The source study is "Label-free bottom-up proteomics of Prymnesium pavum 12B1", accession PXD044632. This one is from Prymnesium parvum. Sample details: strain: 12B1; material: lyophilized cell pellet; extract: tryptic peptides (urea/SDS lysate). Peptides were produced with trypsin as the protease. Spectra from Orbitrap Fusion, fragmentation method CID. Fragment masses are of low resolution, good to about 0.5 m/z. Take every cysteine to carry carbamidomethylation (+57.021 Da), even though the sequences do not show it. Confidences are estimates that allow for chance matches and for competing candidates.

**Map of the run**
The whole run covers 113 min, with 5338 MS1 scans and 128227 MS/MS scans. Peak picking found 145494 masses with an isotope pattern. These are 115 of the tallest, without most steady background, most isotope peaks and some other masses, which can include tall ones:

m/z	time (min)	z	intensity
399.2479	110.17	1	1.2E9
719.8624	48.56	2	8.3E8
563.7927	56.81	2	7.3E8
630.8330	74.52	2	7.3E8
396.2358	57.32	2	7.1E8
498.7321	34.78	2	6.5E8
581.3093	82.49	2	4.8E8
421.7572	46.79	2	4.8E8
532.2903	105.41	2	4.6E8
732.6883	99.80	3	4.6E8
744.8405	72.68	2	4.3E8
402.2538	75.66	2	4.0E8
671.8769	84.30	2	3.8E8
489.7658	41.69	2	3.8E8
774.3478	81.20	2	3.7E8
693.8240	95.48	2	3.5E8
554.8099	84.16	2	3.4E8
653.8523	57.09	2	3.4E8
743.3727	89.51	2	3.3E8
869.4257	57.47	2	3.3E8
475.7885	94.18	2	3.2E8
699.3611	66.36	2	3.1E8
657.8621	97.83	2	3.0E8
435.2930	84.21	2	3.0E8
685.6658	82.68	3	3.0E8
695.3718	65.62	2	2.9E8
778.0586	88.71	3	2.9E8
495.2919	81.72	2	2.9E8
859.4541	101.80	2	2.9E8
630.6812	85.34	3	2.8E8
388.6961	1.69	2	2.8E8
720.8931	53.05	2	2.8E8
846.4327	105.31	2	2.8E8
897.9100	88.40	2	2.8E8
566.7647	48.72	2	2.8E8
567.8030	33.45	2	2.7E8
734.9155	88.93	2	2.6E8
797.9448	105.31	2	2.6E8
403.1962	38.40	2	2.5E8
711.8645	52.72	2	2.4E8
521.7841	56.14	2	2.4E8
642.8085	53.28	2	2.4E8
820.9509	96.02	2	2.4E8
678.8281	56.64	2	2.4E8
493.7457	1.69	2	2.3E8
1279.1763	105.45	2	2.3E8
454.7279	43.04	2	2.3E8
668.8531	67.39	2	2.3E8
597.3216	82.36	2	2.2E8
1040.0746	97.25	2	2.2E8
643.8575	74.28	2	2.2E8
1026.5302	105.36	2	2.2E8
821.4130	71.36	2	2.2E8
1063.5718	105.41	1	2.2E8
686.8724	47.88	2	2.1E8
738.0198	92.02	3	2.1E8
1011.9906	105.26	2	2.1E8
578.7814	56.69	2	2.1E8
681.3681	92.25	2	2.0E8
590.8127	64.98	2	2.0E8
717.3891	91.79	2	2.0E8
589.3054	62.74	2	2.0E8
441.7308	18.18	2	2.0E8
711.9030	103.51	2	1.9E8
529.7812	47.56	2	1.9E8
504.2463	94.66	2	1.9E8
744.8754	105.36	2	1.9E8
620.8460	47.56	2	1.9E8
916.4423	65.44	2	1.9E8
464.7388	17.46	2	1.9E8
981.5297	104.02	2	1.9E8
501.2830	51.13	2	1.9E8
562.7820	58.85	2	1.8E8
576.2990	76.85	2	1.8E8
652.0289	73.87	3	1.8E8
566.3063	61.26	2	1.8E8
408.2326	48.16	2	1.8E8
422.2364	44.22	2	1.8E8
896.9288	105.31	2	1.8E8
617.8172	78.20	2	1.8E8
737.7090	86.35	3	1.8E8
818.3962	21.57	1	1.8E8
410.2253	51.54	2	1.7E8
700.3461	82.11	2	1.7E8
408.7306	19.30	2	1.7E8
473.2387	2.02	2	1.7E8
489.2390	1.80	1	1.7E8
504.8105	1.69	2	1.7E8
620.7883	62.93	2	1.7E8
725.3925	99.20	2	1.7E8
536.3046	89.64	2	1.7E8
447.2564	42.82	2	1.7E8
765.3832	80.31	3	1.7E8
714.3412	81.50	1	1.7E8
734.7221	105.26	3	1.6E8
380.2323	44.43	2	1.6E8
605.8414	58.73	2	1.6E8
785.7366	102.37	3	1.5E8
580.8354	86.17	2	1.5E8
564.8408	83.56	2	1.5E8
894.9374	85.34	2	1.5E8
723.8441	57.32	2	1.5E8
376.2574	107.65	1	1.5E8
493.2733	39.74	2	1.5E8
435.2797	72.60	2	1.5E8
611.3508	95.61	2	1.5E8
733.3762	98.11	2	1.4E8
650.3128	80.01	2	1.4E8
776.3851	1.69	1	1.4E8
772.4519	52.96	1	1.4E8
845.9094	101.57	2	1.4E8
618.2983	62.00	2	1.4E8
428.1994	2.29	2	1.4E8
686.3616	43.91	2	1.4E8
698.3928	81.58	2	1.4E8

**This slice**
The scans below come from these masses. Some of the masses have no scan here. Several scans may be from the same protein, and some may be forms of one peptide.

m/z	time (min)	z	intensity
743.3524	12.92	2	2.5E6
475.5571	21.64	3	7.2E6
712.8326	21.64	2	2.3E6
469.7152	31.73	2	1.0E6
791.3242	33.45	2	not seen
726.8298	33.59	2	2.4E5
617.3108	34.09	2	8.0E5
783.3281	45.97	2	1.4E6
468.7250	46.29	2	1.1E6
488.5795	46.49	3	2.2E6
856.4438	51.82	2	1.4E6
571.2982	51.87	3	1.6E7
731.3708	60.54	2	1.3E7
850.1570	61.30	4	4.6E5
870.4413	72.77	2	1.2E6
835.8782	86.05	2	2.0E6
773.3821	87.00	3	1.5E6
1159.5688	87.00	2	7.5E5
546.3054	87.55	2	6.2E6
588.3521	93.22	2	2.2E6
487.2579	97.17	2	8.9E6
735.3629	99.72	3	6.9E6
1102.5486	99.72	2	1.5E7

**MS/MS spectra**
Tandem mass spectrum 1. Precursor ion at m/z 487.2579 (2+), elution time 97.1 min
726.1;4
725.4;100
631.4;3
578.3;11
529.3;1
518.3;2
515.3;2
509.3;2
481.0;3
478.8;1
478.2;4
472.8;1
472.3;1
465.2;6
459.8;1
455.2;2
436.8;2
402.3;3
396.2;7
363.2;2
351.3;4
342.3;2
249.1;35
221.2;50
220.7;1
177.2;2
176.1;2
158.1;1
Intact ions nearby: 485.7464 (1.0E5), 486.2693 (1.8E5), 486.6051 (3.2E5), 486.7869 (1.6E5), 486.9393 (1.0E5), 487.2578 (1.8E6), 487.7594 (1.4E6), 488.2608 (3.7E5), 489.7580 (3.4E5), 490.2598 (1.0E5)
Annotation: a2 (221.2) | b2 (249.1) | y3 (351.3) | b3 (396.2) | y4 (465.2) | precursor-H2O^2 (478.2) | b4 (509.3) | y5 (578.3) | y6 (725.4)
Call: TFFLNFGK [near certain]

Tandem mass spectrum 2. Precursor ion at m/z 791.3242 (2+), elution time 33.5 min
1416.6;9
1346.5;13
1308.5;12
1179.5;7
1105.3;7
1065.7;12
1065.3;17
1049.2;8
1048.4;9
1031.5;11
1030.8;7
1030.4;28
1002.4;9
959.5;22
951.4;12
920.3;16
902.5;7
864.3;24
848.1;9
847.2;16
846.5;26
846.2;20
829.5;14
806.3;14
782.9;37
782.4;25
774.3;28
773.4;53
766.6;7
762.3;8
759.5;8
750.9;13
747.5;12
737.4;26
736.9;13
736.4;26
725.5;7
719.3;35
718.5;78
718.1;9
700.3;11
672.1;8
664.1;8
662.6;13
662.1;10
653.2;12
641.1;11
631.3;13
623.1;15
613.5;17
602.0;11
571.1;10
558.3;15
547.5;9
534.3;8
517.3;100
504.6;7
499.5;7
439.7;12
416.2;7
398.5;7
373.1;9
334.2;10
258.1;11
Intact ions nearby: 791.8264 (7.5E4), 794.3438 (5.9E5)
Annotation: b2-H2O (258.1) | y5 (517.3) | b4-H2O (534.3) | b5 (623.1) | y6 (631.3) | y7-H2O (700.3) | y7 (718.5) | y7+i (719.3) | b6 (736.4) | precursor-H2O^2 (782.4) | y8 (846.5) | b7 (864.3) | b8 (951.4) | y9 (959.5) | y10 (1030.4) | b9-NH3 (1048.4) | b9-NH3+i (1049.2) | b9 (1065.3) | b12-H2O (1346.5)
Call: DCEM(ox)ALQSNPDSAK [very likely]

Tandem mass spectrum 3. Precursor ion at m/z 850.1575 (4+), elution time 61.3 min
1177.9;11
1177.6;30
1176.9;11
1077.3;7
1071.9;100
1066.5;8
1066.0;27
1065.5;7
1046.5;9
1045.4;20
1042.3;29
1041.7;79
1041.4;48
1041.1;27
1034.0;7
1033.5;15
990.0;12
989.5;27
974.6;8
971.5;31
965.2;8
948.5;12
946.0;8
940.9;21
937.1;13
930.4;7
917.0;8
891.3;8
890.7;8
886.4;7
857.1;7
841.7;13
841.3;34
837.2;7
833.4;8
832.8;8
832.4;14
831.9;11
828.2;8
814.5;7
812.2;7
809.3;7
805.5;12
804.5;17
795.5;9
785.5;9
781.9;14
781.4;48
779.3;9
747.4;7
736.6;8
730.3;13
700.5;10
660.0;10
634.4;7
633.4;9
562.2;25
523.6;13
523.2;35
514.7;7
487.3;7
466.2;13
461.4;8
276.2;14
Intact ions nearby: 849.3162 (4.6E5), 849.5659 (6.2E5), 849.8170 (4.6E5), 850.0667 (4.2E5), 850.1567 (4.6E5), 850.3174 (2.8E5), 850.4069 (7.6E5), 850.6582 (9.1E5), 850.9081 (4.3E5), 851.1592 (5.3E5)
Annotation: y4 (461.4) | b4 (487.3) | y11^2 (523.2) | y5 (562.2) | y6 (633.4) | b6 (730.3) | y7 (747.4) | y8 (804.5) | y9 (891.3) | y20^2 (940.9) | y10 (948.5) | y29^3 (971.5) | y21^2 (989.5) | b19^2 (1034.0) | y11 (1045.4) | y11+i (1046.5) | y31^3 (1071.9) | b22^2 (1176.9)
Call: GQDWNEVTFTNKPPAARPGSAQPGSGNATSAQR [near certain]

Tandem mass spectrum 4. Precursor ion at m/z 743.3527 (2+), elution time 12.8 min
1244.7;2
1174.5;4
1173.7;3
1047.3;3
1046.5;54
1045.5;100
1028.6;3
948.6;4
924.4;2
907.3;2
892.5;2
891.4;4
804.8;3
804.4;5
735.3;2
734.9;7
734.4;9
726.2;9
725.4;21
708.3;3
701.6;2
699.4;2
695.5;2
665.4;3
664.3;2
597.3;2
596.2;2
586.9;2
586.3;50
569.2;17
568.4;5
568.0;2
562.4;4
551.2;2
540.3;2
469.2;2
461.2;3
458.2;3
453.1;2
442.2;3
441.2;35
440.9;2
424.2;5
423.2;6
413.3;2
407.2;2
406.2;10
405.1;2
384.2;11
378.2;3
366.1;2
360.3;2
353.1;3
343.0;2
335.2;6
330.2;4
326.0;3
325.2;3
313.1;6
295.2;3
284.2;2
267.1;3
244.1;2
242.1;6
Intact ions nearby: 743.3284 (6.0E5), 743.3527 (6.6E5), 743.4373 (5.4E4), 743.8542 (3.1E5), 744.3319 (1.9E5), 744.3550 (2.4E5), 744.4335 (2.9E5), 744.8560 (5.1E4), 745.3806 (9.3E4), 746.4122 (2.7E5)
Against scan 3, this peptide measures about 1911.91 Da lighter. Shared peaks include that scan's y4, y5, y8, y9, y10 and y11.
Annotation: b3 (242.1) | b4-H2O (295.2) | b4 (313.1) | a5 (413.3) | b5-H2O (423.2) | b5 (441.2) | b5+i (442.2) | y4 (461.2) | y5 (562.4) | b8-H2O (664.3) | b8-NH3 (665.4) | precursor-H2O^2 (734.4) | y8 (804.4) | y9 (891.4) | y9+i (892.5) | b11 (924.4) | y10 (948.6) | y11-NH3 (1028.6) | y11 (1045.5) | y11+i (1046.5) | y12 (1173.7) | y13 (1244.7)
Call: PGSAQPGSGNATSAQR [near certain]

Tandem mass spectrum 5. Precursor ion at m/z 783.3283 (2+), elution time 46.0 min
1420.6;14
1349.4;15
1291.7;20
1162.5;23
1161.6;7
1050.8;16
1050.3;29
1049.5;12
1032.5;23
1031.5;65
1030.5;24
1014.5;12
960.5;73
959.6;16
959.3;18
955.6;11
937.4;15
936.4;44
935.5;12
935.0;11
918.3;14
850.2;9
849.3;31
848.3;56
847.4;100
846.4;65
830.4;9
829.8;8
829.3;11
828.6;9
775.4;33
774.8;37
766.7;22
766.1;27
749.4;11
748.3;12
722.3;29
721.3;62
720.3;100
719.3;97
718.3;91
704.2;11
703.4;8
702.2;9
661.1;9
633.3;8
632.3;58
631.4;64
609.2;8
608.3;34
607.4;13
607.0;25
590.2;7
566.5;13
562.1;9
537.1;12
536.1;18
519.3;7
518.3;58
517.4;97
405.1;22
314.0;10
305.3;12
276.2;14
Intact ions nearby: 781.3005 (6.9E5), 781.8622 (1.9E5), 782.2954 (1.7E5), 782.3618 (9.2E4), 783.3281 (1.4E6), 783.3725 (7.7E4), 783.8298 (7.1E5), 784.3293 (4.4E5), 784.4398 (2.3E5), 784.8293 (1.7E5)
Relative to scan 2, this peptide measures about 15.99 Da lighter. The peaks in common include that scan's y5, y6, y7, y8, y9 and y10. Shifted by that mass: scan 2's b5 to 607.0, b6 to 720.3, b8 to 935.5, b9 to 1049.5.
Annotation: b2 (276.2) | y3 (305.3) | b3 (405.1) | y5 (517.4) | b4 (536.1) | b5-NH3 (590.2) | b5 (607.0) | y6 (631.4) | b6-H2O (702.2) | y7 (718.3) | b6 (720.3) | y8 (846.4) | b8-NH3 (918.3) | b8 (935.5) | y9 (959.3) | y10 (1030.5) | b9 (1049.5) | y11 (1161.6)
Call: DCEMALQSNPDSAK [near certain]

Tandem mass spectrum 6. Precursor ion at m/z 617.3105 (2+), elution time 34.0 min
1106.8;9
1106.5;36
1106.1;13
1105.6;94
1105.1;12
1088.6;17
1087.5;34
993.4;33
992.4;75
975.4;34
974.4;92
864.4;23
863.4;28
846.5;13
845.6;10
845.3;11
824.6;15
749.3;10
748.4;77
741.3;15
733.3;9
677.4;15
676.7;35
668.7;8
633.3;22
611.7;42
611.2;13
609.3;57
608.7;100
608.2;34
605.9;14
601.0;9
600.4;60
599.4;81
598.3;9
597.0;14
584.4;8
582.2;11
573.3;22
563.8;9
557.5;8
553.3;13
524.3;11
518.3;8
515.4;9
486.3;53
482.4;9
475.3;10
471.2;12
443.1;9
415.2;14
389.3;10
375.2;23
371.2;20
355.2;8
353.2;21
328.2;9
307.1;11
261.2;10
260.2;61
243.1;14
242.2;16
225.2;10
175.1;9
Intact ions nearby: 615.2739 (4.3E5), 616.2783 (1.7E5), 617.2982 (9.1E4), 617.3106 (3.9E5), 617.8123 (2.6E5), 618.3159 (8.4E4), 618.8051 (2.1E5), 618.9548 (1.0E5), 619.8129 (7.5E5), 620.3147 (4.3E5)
Annotation: b2-NH3 (225.2) | b2 (242.2) | y2 (260.2) | b3-H2O (353.2) | b3 (371.2) | y3 (389.3) | b4 (486.3) | y4 (518.3) | y9^2 (553.3) | b5-NH3 (598.3) | precursor-H2O^2 (608.7) | y6 (748.4) | y6+i (749.3) | y7 (863.4) | b8 (974.4) | b8+i (975.4) | y8 (992.4) | y8+i (993.4) | b9 (1087.5) | b9+i (1088.6) | y9 (1105.6)
Call: KLEDETEELK [near certain]

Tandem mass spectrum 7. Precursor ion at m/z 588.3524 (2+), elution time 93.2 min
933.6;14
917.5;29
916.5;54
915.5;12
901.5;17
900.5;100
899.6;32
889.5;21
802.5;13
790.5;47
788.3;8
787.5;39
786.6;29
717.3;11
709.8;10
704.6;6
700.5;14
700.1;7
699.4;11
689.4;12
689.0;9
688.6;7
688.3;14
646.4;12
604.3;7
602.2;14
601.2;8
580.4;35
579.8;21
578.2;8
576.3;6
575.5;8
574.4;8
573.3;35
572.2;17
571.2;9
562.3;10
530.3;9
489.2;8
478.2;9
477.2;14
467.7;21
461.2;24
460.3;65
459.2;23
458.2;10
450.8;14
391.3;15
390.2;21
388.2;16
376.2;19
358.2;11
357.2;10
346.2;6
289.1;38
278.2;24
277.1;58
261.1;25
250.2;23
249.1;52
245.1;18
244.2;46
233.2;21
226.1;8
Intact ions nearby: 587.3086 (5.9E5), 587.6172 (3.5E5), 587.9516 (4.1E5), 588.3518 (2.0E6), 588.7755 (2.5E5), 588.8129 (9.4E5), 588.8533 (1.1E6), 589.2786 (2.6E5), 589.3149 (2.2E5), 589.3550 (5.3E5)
Annotation: y2-H2O (226.1) | y2 (244.2) | a2 (249.1) | b2 (277.1) | y3 (357.2) | b3 (390.2) | y4 (458.2) | b4-H2O (459.2) | b4 (477.2) | y7 (699.4) | b7-H2O (700.5) | y8 (786.6) | y9 (899.6)
Call: YLLSLGATLPK [near certain]

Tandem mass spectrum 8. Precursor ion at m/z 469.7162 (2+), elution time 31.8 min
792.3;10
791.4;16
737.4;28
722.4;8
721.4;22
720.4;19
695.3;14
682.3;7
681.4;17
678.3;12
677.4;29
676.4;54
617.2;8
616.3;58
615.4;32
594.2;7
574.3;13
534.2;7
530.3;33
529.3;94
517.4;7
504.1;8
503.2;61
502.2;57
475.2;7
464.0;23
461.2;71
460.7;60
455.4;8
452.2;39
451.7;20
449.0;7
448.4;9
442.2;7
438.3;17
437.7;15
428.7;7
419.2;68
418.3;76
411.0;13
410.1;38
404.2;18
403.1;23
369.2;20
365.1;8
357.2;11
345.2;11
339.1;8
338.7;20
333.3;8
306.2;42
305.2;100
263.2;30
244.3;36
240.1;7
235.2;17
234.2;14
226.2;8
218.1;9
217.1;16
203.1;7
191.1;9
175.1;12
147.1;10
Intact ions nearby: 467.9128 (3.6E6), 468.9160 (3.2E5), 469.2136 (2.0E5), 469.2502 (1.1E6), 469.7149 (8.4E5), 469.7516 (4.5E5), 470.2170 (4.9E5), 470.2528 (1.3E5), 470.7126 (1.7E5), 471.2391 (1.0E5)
Annotation: y1 (147.1) | y2-H2O (226.2) | a2 (235.2) | y2 (244.3) | b2 (263.2) | y6^2 (338.7) | y3 (345.2) | b3 (410.1) | b3+i (411.0) | precursor-H2O^2 (460.7) | y5 (529.3) | y5+i (530.3) | b5 (594.2) | y6 (676.4) | y6+i (677.4) | b6 (695.3) | y7 (791.4)
Call: FDM(ox)PSTPK [near certain]

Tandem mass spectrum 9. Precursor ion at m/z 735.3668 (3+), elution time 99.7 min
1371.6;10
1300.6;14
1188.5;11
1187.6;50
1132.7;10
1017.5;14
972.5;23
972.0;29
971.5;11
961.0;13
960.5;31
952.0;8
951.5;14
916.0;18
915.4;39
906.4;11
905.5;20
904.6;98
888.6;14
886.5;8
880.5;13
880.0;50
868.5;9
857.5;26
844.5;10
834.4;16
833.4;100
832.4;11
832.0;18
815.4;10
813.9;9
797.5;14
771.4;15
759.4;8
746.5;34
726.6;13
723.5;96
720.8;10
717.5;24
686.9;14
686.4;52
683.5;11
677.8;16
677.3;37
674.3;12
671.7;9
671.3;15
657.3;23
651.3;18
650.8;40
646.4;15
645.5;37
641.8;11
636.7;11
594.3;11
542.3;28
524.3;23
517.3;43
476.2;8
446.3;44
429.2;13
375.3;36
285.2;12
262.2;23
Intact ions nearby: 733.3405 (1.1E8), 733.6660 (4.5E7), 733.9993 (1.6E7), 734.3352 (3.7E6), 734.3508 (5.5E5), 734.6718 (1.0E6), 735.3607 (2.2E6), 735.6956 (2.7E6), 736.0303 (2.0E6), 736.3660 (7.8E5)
Annotation: y2 (262.2) | b3 (285.2) | y3 (375.3) | b5 (429.2) | y4 (446.3) | y5 (517.3) | b6-H2O (524.3) | b6 (542.3) | b12^2 (594.3) | y6 (645.5) | y6+i (646.4) | b13^2 (650.8) | b7 (657.3) | y13^2 (674.3) | b14-H2O^2 (677.3) | b14^2 (686.4) | y7 (746.5) | b16-H2O^2 (771.4) | y16^2 (832.0) | y8 (833.4) | y8+i (834.4) | b17^2 (844.5) | b9 (857.5) | b18^2 (880.0) | y9-H2O (886.5) | y17^2 (888.6) | y9 (904.6) | y9+i (905.5) | b19^2 (915.4) | y19-H2O^2 (951.5) | y19^2 (960.5) | b10 (971.5) | b20^2 (972.0) | y10 (1017.5) | y11 (1132.7) | b12 (1187.6) | b12+i (1188.5) | b13 (1300.6) | b14 (1371.6)
Call: GVQGSIDSLNTDIASTQAALDK [near certain]

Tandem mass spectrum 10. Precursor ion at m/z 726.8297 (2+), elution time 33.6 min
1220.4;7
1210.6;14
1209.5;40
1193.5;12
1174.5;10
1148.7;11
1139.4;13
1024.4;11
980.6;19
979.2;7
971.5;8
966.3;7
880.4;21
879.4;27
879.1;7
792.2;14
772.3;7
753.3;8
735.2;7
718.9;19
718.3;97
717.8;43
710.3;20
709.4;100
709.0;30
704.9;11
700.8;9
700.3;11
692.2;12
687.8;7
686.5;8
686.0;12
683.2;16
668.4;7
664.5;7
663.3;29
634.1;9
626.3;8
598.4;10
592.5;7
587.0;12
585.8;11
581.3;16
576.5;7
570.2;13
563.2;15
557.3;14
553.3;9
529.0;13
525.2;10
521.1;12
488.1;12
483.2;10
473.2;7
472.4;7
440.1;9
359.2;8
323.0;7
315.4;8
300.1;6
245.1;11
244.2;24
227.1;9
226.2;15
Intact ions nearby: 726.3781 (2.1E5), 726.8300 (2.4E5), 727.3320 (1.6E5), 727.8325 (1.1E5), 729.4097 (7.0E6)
Annotation: b2-H2O or y2-H2O (226.2) | y2 or b2 (244.2) | b3 (359.2) | b4 (473.2) | b5-NH3 (557.3) | y6 (663.3) | y6+i (664.5) | precursor-H2O^2 (718.3) | b7-H2O (772.3) | y8 (879.4) | y9 (980.6) | b9 (1024.4) | y11 (1209.5) | y11+i (1210.6)
Call: (fo)-SKDNTSESFNAPK [likely]

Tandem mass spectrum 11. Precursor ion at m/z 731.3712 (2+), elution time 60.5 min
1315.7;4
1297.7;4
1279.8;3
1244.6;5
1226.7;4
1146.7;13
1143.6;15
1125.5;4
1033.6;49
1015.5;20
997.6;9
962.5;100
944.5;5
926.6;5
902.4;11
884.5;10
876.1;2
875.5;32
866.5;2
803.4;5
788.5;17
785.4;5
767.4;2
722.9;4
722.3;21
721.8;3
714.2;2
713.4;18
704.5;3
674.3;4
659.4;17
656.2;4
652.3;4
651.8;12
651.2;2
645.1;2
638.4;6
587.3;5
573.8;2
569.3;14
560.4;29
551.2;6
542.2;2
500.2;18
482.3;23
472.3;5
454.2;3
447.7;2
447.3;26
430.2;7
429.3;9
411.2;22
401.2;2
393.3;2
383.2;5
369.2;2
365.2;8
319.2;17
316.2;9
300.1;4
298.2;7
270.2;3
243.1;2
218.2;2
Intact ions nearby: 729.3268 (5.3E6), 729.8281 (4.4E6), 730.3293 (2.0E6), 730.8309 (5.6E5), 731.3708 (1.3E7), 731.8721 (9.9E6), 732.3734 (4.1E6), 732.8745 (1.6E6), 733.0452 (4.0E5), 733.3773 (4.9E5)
Annotation: y2 (218.2) | b3-H2O (298.2) | b3 (316.2) | y3 (319.2) | a4 (401.2) | b4-H2O (411.2) | b4 (429.3) | y4 (447.3) | a5 (472.3) | b5-H2O (482.3) | b5 (500.2) | y5 (560.4) | b6-H2O (569.3) | y11^2 (573.8) | b6 (587.3) | y12^2 (638.4) | b7-H2O (656.2) | y6 (659.4) | b7 (674.3) | precursor-H2O^2 (722.3) | b8-H2O (785.4) | y7 (788.5) | b8 (803.4) | y8 (875.5) | b9-H2O (884.5) | b9 (902.4) | y9-H2O (944.5) | y9 (962.5) | b10-H2O (997.6) | b10 (1015.5) | y10 (1033.6) | b11-H2O (1125.5) | b11 (1143.6) | y11 (1146.7) | b12-H2O (1226.7) | b12 (1244.6) | b13-H2O (1297.7)
Call: EGELASSEVLQTAK [near certain]

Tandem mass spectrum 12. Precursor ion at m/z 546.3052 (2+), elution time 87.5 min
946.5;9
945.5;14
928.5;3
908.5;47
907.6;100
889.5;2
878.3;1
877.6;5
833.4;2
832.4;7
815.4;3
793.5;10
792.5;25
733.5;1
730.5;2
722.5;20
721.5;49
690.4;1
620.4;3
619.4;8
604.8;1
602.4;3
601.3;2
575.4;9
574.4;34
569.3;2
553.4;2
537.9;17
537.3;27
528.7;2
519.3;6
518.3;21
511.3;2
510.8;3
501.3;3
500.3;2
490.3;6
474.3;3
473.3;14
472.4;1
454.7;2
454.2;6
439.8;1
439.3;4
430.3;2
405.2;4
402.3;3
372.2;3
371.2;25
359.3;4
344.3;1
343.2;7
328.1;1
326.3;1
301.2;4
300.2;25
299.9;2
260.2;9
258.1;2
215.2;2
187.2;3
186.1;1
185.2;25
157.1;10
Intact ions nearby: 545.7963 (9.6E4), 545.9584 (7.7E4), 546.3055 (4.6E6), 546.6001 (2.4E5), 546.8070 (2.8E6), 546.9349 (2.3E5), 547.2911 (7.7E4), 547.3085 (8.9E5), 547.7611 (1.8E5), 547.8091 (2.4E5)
Annotation: a2 (157.1) | b2 (185.2) | y2 (260.2) | b3 (300.2) | a4 (343.2) | y3 (359.3) | b4 (371.2) | b4+i (372.2) | y8^2 (454.2) | y4 (473.3) | y4+i (474.3) | a5 (490.3) | y9^2 (510.8) | b5 (518.3) | b5+i (519.3) | precursor-H2O^2 (537.3) | y5 (574.4) | y5+i (575.4) | b6-NH3 (602.4) | b6 (619.4) | b6+i (620.4) | y6 (721.5) | y6+i (722.5) | y7 (792.5) | y7+i (793.5) | b8-NH3 (815.4) | b8 (832.4) | b8+i (833.4) | y8 (907.6) | y8+i (908.5) | b9-NH3 (928.5) | b9 (945.5) | b9+i (946.5)
Call: ALDAFTNVLK [near certain]

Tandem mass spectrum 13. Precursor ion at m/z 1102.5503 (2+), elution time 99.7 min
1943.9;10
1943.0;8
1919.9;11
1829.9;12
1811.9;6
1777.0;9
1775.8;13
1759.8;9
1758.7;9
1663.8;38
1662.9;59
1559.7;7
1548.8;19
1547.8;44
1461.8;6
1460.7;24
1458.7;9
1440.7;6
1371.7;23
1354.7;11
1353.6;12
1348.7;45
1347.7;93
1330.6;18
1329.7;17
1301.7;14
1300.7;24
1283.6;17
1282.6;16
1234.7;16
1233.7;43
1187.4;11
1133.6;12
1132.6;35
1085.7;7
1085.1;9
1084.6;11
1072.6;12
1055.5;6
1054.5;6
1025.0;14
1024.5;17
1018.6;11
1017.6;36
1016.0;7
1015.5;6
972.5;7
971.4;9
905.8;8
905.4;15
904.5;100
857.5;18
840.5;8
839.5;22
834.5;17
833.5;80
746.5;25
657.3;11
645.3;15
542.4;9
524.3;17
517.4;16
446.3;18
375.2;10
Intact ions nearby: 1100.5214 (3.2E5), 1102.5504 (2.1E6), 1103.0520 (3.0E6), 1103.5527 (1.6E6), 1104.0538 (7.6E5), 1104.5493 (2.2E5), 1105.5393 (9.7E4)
Same neutral mass as scan 9, in a different charge state and at about the same time. Recurring here: scan 9's y4, y5, y6, y7, y8, y9, y10 and y11.
Annotation: y3 (375.2) | y4 (446.3) | y5 (517.4) | b6-H2O (524.3) | b6 (542.4) | y6 (645.3) | b7 (657.3) | y7 (746.5) | y8 (833.5) | y8+i (834.5) | b9-H2O (839.5) | b9 (857.5) | y9 (904.5) | y9+i (905.4) | b10 (971.4) | b10+i (972.5) | y20-H2O^2 (1015.5) | y10 (1017.6) | y10+i (1018.6) | y20^2 (1024.5) | b11-H2O (1054.5) | b11-NH3 (1055.5) | b11 (1072.6) | y11 (1132.6) | y11+i (1133.6) | y12 (1233.7) | y12+i (1234.7) | b13-H2O (1282.6) | b13-NH3 (1283.6) | b13 (1300.7) | b13+i (1301.7) | y13-H2O (1329.7) | y13-NH3 (1330.6) | y13 (1347.7) | y13+i (1348.7) | b14 (1371.7) | b15-H2O (1440.7) | b15 (1458.7) | y14 (1460.7) | y14+i (1461.8) | y15 (1547.8) | y15+i (1548.8) | b16 (1559.7) | y16 (1662.9) | y16+i (1663.8) | y17 (1775.8) | y17+i (1777.0) | b19-H2O (1811.9) | b19 (1829.9) | y19 (1919.9) | b20 (1943.0) | b20+i (1943.9)
Call: GVQGSIDSLNTDIASTQAALDK [near certain]

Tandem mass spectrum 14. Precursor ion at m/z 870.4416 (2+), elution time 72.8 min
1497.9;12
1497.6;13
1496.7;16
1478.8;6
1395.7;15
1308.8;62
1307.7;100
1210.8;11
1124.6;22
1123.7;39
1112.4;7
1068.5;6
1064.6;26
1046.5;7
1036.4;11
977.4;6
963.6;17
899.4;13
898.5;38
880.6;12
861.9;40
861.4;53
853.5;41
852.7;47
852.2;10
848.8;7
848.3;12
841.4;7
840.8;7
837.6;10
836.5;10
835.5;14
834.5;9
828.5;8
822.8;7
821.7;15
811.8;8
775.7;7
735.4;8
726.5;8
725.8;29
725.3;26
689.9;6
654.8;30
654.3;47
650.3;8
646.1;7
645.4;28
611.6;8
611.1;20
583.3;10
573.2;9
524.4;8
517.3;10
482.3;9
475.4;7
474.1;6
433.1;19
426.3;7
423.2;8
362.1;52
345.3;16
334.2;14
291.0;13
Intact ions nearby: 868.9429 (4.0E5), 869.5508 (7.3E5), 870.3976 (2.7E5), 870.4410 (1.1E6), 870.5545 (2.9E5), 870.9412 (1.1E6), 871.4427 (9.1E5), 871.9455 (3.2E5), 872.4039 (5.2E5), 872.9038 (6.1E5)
Annotation: b2 (291.0) | a3 (334.2) | y3 (345.3) | b3 (362.1) | b4 (433.1) | y4 (474.1) | y5 (573.2) | y12-H2O^2 (645.4) | y12^2 (654.3) | precursor-H2O^2 (861.4) | y8 (898.5) | y8+i (899.4) | b10 (1068.5) | y10 (1123.7) | y10+i (1124.6) | y11 (1210.8) | y12 (1307.7) | y12+i (1308.8) | b13 (1395.7) | b14-H2O (1478.8) | b14 (1496.7) | b14+i (1497.6)
Call: (fo)-FDAAPSPKPEVVETPK [likely]

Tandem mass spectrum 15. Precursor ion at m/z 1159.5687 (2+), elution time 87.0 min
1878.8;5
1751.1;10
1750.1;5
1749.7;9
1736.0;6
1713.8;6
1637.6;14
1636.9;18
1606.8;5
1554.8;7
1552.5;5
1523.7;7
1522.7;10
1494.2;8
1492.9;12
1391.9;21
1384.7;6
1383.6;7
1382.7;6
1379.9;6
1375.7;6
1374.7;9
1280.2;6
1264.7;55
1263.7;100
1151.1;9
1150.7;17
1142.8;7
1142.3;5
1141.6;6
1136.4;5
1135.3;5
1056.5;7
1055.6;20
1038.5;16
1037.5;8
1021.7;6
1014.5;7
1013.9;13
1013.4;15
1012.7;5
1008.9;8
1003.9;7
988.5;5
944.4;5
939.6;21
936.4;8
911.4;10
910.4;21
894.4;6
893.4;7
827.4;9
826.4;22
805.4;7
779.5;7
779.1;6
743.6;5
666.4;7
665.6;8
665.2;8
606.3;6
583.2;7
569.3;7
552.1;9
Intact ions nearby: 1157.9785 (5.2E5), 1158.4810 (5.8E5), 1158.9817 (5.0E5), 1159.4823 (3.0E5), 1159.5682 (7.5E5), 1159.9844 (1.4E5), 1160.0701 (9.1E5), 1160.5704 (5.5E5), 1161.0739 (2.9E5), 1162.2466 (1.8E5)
Annotation: b5 (569.3) | y5 (583.2) | b7-NH3 (779.5) | y7 (826.4) | y7+i (827.4) | b8-NH3 (910.4) | b8-NH3+i (911.4) | y8 or y16^2 (939.6) | b9-H2O (1037.5) | y9 or b9-NH3 (1038.5) | b9 (1055.6) | b9+i (1056.5) | precursor-H2O^2 (1150.7) | y11 (1263.7) | y11+i (1264.7) | y12-NH3 (1374.7) | y12-NH3+i (1375.7) | y12 (1391.9) | b13 (1492.9) | y13 (1522.7) | y13+i (1523.7) | b14 (1606.8) | y14 (1636.9) | b15 (1736.0)
Call: QLAQQLNMQPQVINEYESGK [near certain]

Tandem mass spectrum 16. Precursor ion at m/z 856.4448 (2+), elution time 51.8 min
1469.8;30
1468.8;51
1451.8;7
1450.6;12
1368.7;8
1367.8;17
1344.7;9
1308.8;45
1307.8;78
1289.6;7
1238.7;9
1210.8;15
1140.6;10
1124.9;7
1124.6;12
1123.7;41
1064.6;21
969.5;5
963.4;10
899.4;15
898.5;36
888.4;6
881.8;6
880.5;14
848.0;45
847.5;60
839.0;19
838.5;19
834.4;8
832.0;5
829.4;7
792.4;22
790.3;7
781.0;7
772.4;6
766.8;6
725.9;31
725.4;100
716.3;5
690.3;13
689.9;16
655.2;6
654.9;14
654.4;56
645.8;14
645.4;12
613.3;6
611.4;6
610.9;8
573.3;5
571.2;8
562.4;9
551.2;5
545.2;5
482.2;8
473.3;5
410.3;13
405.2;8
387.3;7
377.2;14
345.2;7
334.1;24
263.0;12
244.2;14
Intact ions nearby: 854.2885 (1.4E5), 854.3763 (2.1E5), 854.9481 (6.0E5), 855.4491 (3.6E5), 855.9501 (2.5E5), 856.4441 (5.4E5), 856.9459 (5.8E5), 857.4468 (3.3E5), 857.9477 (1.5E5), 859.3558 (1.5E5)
Annotation: y2 (244.2) | b2 (263.0) | b3 (334.1) | y3 (345.2) | a4 (377.2) | b4-H2O (387.3) | b4 (405.2) | y10^2 (562.4) | b6-H2O (571.2) | y5 (573.3) | y12-H2O^2 (645.4) | y12^2 or y6-H2O (654.4) | y13^2 (689.9) | y14^2 (725.4) | precursor-H2O^2 (847.5) | y8-H2O (880.5) | y8 (898.5) | y8+i (899.4) | y10 (1123.7) | y10+i (1124.6) | y11 (1210.8) | b12 (1238.7) | y12-H2O (1289.6) | y12 (1307.8) | y12+i (1308.8) | b13 (1367.8) | b13+i (1368.7) | b14 (1468.8) | b14+i (1469.8)
Call: FDAAPSPKPEVVETPK [near certain]

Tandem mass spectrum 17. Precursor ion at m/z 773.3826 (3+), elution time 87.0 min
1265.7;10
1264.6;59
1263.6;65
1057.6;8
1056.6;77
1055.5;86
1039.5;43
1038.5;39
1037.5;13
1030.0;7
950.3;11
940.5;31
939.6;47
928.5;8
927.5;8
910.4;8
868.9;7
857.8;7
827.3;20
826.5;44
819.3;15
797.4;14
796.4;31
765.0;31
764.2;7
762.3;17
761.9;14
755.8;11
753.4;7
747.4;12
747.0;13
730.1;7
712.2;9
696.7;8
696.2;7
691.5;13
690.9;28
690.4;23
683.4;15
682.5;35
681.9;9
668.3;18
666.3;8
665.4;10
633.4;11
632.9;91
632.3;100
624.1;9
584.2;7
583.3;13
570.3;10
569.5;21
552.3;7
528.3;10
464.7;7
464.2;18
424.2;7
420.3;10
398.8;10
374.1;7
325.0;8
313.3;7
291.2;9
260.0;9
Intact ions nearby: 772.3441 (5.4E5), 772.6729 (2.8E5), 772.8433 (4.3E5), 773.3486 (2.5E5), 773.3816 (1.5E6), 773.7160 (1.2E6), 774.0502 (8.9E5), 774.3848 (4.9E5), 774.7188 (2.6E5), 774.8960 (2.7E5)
The same neutral mass as scan 15, in a different charge state and at about the same time. Shared peaks include scan 15's b5, b9, y5, y7 and y11.
Annotation: y3 (291.2) | b3 (313.3) | b7^2 (398.8) | y4 (420.3) | b4-NH3 (424.2) | b9^2 (528.3) | b5-NH3 (552.3) | b5 (569.5) | b5+i (570.3) | y5 (583.3) | y11^2 (632.3) | b6-NH3 (665.4) | b6 (682.5) | b6+i (683.4) | b12^2 (690.4) | y12^2 (696.7) | b13^2 (747.0) | y13^2 (762.3) | b7 (796.4) | b7+i (797.4) | y14^2 (819.3) | y7 (826.5) | y7+i (827.3) | b8 (927.5) | y8 or y16^2 (939.6) | b16^2 (950.3) | y18-H2O^2 (1030.0) | b9-H2O (1037.5) | y9 (1038.5) | y18^2 (1039.5) | b9 (1055.5) | y11 (1263.6) | y11+i (1264.6)
Call: QLAQQLNMQPQVINEYESGK [near certain]

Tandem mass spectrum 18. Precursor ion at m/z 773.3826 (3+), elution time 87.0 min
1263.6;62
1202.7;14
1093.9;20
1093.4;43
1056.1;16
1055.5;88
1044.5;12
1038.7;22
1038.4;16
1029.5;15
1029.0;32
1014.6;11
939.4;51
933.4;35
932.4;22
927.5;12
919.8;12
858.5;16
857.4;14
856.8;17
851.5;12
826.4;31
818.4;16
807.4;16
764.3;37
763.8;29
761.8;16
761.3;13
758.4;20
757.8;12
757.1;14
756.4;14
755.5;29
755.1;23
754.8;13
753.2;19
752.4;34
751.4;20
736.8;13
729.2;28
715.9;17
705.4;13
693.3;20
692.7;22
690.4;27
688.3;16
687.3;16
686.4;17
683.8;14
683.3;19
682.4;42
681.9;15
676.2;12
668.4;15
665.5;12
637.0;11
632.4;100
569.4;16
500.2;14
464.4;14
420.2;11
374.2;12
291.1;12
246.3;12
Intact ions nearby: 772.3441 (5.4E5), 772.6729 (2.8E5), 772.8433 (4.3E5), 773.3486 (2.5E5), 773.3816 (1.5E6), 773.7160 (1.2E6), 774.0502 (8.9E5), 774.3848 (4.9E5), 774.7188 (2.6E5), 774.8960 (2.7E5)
Same precursor as scan 17 and at about the same time. Recurring here: that scan's b9, b12^2, y3, y4, y7, y9, y11 and y11^2.
Annotation: y3 (291.1) | y4 (420.2) | b5 (569.4) | y11^2 (632.4) | b6 (682.4) | b6+i (683.3) | b12^2 (690.4) | y13^2 (761.8) | y7 (826.4) | b8 (927.5) | y8 or y16^2 (939.4) | b17^2 (1014.6) | y9 (1038.4) | b9 (1055.5) | y11 (1263.6)
Call: QLAQQLNMQPQVINEYESGK [near certain]

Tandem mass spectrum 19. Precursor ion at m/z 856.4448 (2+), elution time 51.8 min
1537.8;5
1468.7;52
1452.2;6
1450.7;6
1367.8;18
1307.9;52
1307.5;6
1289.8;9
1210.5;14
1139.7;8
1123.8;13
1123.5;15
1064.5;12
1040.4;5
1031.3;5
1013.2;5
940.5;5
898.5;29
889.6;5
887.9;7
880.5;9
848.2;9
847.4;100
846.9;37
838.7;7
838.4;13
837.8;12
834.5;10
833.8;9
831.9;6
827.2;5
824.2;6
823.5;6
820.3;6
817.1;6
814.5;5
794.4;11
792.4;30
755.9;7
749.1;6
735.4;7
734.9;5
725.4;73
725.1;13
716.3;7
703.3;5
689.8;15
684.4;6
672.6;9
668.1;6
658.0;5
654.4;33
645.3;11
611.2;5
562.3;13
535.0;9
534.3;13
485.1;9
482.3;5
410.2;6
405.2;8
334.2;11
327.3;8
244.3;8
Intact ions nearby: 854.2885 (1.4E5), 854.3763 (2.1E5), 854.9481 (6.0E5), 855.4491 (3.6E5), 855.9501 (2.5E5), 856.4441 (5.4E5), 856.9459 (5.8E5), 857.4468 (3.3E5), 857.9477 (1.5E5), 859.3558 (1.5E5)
Same precursor as scan 16 and at about the same time. Recurring here: scan 16's y2, y8, y10, y10^2, y11, y12, y13^2 and y14^2.
Annotation: y2 (244.3) | y3-H2O (327.3) | b3 (334.2) | b4 (405.2) | y10^2 (562.3) | y12^2 (654.4) | y6 (672.6) | b13^2 (684.4) | y13^2 (689.8) | y14^2 (725.4) | b14^2 (734.9) | b8 (814.5) | precursor-H2O^2 (847.4) | y8-H2O (880.5) | y8 (898.5) | b10 (1040.4) | y10 (1123.5) | b11 (1139.7) | y11 (1210.5) | y12-H2O (1289.8) | y12 (1307.9) | b13 (1367.8) | b14-H2O (1450.7) | b14 (1468.7) | a15 (1537.8)
Call: FDAAPSPKPEVVETPK [near certain]

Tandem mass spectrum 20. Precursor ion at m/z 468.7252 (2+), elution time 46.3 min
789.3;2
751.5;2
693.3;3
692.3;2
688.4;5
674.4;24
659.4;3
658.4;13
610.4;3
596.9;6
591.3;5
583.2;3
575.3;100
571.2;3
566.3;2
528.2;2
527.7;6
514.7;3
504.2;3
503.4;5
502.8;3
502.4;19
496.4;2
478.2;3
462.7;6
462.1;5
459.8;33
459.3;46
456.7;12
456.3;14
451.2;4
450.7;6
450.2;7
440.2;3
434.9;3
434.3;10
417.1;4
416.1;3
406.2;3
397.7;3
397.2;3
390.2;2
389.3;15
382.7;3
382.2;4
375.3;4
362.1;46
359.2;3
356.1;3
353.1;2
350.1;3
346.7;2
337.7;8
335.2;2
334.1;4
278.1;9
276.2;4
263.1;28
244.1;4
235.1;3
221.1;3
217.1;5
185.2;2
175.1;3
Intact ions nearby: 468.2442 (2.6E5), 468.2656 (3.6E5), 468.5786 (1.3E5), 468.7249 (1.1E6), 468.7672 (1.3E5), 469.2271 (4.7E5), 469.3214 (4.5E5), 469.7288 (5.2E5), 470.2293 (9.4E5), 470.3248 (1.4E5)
Annotation: a2 (235.1) | y2 (244.1) | b2 (263.1) | y6^2 (337.7) | b3 (362.1) | b4 (459.3) | precursor-H2O^2 (459.8) | y4 (478.2) | b5-H2O (528.2) | y5 (575.3) | y6 (674.4) | b6 (693.3) | y7 (789.3)
Call: FDVPSM(ox)PK [very likely]

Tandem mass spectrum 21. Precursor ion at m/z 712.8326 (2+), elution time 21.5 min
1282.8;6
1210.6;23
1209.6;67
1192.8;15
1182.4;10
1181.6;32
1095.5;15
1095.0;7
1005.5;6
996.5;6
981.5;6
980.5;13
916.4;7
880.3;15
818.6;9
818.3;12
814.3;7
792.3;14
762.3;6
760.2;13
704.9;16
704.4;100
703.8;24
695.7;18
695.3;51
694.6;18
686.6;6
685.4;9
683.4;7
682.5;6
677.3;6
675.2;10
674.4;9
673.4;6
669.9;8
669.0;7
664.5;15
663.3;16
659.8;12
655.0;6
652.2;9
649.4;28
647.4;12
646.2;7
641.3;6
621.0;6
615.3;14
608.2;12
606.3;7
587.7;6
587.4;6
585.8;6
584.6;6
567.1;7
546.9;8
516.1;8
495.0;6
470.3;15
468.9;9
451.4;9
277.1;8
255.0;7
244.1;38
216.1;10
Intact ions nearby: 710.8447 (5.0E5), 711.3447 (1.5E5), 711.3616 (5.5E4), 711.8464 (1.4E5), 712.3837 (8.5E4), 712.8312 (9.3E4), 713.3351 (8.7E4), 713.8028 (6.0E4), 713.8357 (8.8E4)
Annotation: b2 (216.1) | y2 (244.1) | b6-H2O (615.3) | y6-NH3 (646.2) | y6 (663.3) | precursor-H2O^2 (703.8) | b7 (762.3) | y7 (792.3) | y9 (980.5) | y9+i (981.5) | b9 (996.5) | b11 (1181.6) | b11+i (1182.4) | y11 (1209.6) | y11+i (1210.6)
Call: SKDNTSESFNAPK [near certain]

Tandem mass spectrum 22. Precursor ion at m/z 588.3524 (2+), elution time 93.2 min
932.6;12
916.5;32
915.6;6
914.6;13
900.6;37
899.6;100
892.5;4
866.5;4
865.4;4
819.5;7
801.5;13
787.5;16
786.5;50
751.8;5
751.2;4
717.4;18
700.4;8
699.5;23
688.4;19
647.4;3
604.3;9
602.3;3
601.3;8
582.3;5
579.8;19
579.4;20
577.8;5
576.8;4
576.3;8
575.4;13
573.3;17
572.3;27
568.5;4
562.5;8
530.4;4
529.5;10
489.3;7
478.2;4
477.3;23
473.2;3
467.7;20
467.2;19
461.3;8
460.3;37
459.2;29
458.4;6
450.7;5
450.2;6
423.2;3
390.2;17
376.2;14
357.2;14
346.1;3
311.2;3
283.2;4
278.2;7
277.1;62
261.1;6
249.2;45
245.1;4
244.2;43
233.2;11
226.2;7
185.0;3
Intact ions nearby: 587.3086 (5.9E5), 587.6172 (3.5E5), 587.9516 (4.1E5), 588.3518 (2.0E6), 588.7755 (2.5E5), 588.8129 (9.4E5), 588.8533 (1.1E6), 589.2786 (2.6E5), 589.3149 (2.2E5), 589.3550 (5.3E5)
Same precursor as scan 7 and at about the same time. Shared peaks include scan 7's b3, b4, y2, y3, y4, y7, y8 and y9.
Annotation: y2-H2O (226.2) | y2 (244.2) | a2 (249.2) | b2 (277.1) | y3 (357.2) | b3 (390.2) | y4 (458.4) | b4-H2O (459.2) | b4 (477.3) | b4+i (478.2) | y5 (529.5) | y5+i (530.4) | b5-H2O (572.3) | precursor-H2O^2 (579.4) | b6 (647.4) | y7 (699.5) | y8 (786.5) | y8+i (787.5) | b8-H2O (801.5) | b8 (819.5) | y9 (899.6) | y9+i (900.6) | b9-H2O (914.6) | b9-H2O+i (915.6) | b9 (932.6)
Call: YLLSLGATLPK [near certain]

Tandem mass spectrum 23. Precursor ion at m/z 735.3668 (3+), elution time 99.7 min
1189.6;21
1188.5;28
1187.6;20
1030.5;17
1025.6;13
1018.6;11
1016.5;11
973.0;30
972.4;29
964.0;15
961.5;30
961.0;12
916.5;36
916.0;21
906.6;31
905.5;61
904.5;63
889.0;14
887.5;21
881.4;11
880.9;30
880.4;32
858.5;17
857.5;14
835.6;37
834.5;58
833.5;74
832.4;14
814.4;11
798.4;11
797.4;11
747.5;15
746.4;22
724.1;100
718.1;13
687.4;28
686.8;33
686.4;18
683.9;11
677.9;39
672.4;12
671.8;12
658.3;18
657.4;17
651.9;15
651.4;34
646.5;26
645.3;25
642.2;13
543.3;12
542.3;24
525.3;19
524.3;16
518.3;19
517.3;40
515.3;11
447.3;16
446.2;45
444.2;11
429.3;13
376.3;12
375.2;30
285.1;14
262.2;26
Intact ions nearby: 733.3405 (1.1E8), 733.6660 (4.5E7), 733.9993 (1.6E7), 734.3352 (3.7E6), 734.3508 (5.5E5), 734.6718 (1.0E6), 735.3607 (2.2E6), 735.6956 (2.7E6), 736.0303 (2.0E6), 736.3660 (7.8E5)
Same precursor as scan 9 and at about the same time. The peaks in common include that scan's y3, y4, y5, y6, y7, y8, y9 and y16^2.
Annotation: y2 (262.2) | b3 (285.1) | y3 (375.2) | b5 (429.3) | y4 (446.2) | y4+i (447.3) | y5 (517.3) | y5+i (518.3) | b6-H2O (524.3) | b6-NH3 (525.3) | b6 (542.3) | y6 (645.3) | b7 (657.4) | b14^2 (686.8) | y7 (746.4) | y16^2 (832.4) | y8 (833.5) | b9 (857.5) | b18^2 (880.4) | y9 (904.5) | b12 (1187.6)
Call: GVQGSIDSLNTDIASTQAALDK [near certain]

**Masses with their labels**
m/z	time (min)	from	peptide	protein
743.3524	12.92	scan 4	PGSAQPGSGNATSAQR	HTH cro/C1-type domain-containing protein (A0AB34J0D0)
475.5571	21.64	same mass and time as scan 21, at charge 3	SKDNTSESFNAPK	TolA protein (A0AB34JES2)
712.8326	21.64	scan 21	SKDNTSESFNAPK	TolA protein (A0AB34JES2)
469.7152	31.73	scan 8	FDM(ox)PSTPK	TolA protein (A0AB34JES2)
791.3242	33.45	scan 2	DCEM(ox)ALQSNPDSAK	STI1 domain-containing protein (A0AB34JXE8)
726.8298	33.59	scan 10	(fo)-SKDNTSESFNAPK (uncertain)	TolA protein (A0AB34JES2), if the peptide is right
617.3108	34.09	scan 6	KLEDETEELK	HTH cro/C1-type domain-containing protein (A0AB34J0D0)
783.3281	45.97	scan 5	DCEMALQSNPDSAK	STI1 domain-containing protein (A0AB34JXE8)
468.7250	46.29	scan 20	FDVPSM(ox)PK	TolA protein (A0AB34JES2)
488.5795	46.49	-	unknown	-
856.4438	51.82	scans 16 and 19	FDAAPSPKPEVVETPK	TolA protein (A0AB34JES2)
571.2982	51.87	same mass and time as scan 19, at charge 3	FDAAPSPKPEVVETPK	TolA protein (A0AB34JES2)
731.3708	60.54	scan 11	EGELASSEVLQTAK	TolA protein (A0AB34JES2)
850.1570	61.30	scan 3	GQDWNEVTFTNKPPAARPGSAQPGSGNATSAQR	HTH cro/C1-type domain-containing protein (A0AB34J0D0)
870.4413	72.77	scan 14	(fo)-FDAAPSPKPEVVETPK (uncertain)	TolA protein (A0AB34JES2), if the peptide is right
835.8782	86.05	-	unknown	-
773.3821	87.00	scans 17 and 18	QLAQQLNMQPQVINEYESGK	HTH cro/C1-type domain-containing protein (A0AB34J0D0)
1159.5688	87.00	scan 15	QLAQQLNMQPQVINEYESGK	HTH cro/C1-type domain-containing protein (A0AB34J0D0)
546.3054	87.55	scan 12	ALDAFTNVLK	STI1 domain-containing protein (A0AB34JXE8)
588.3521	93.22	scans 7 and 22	YLLSLGATLPK	STI1 domain-containing protein (A0AB34JXE8)
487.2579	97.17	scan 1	TFFLNFGK	TolA protein (A0AB34JES2)
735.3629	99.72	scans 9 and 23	GVQGSIDSLNTDIASTQAALDK	TolA protein (A0AB34JES2)
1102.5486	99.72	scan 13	GVQGSIDSLNTDIASTQAALDK	TolA protein (A0AB34JES2)

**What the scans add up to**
- Scans 1, 8, 9, 11, 13, 16, 19, 20, 21 and 23: 7 peptides of TolA protein (AB1Y20_022937, A0AB34JES2). These scans cover residues 280-292, 301-308, 333-340, 357-372, 423-436 and 477-506 of its 613 residues. Scans 10 and 14 may belong here too.
- Scans 2, 5, 7, 12 and 22: 3 peptides of STI1 domain-containing protein (AB1Y20_020368, A0AB34JXE8). These scans cover residues 34-44, 158-167 and 194-207 of its 437 residues.
- Scans 3, 4, 6, 15, 17 and 18: 4 peptides of HTH cro/C1-type domain-containing protein (AB1Y20_005775, A0AB34J0D0). These scans cover residues 9-41, 59-68 and 93-112 of its 136 residues.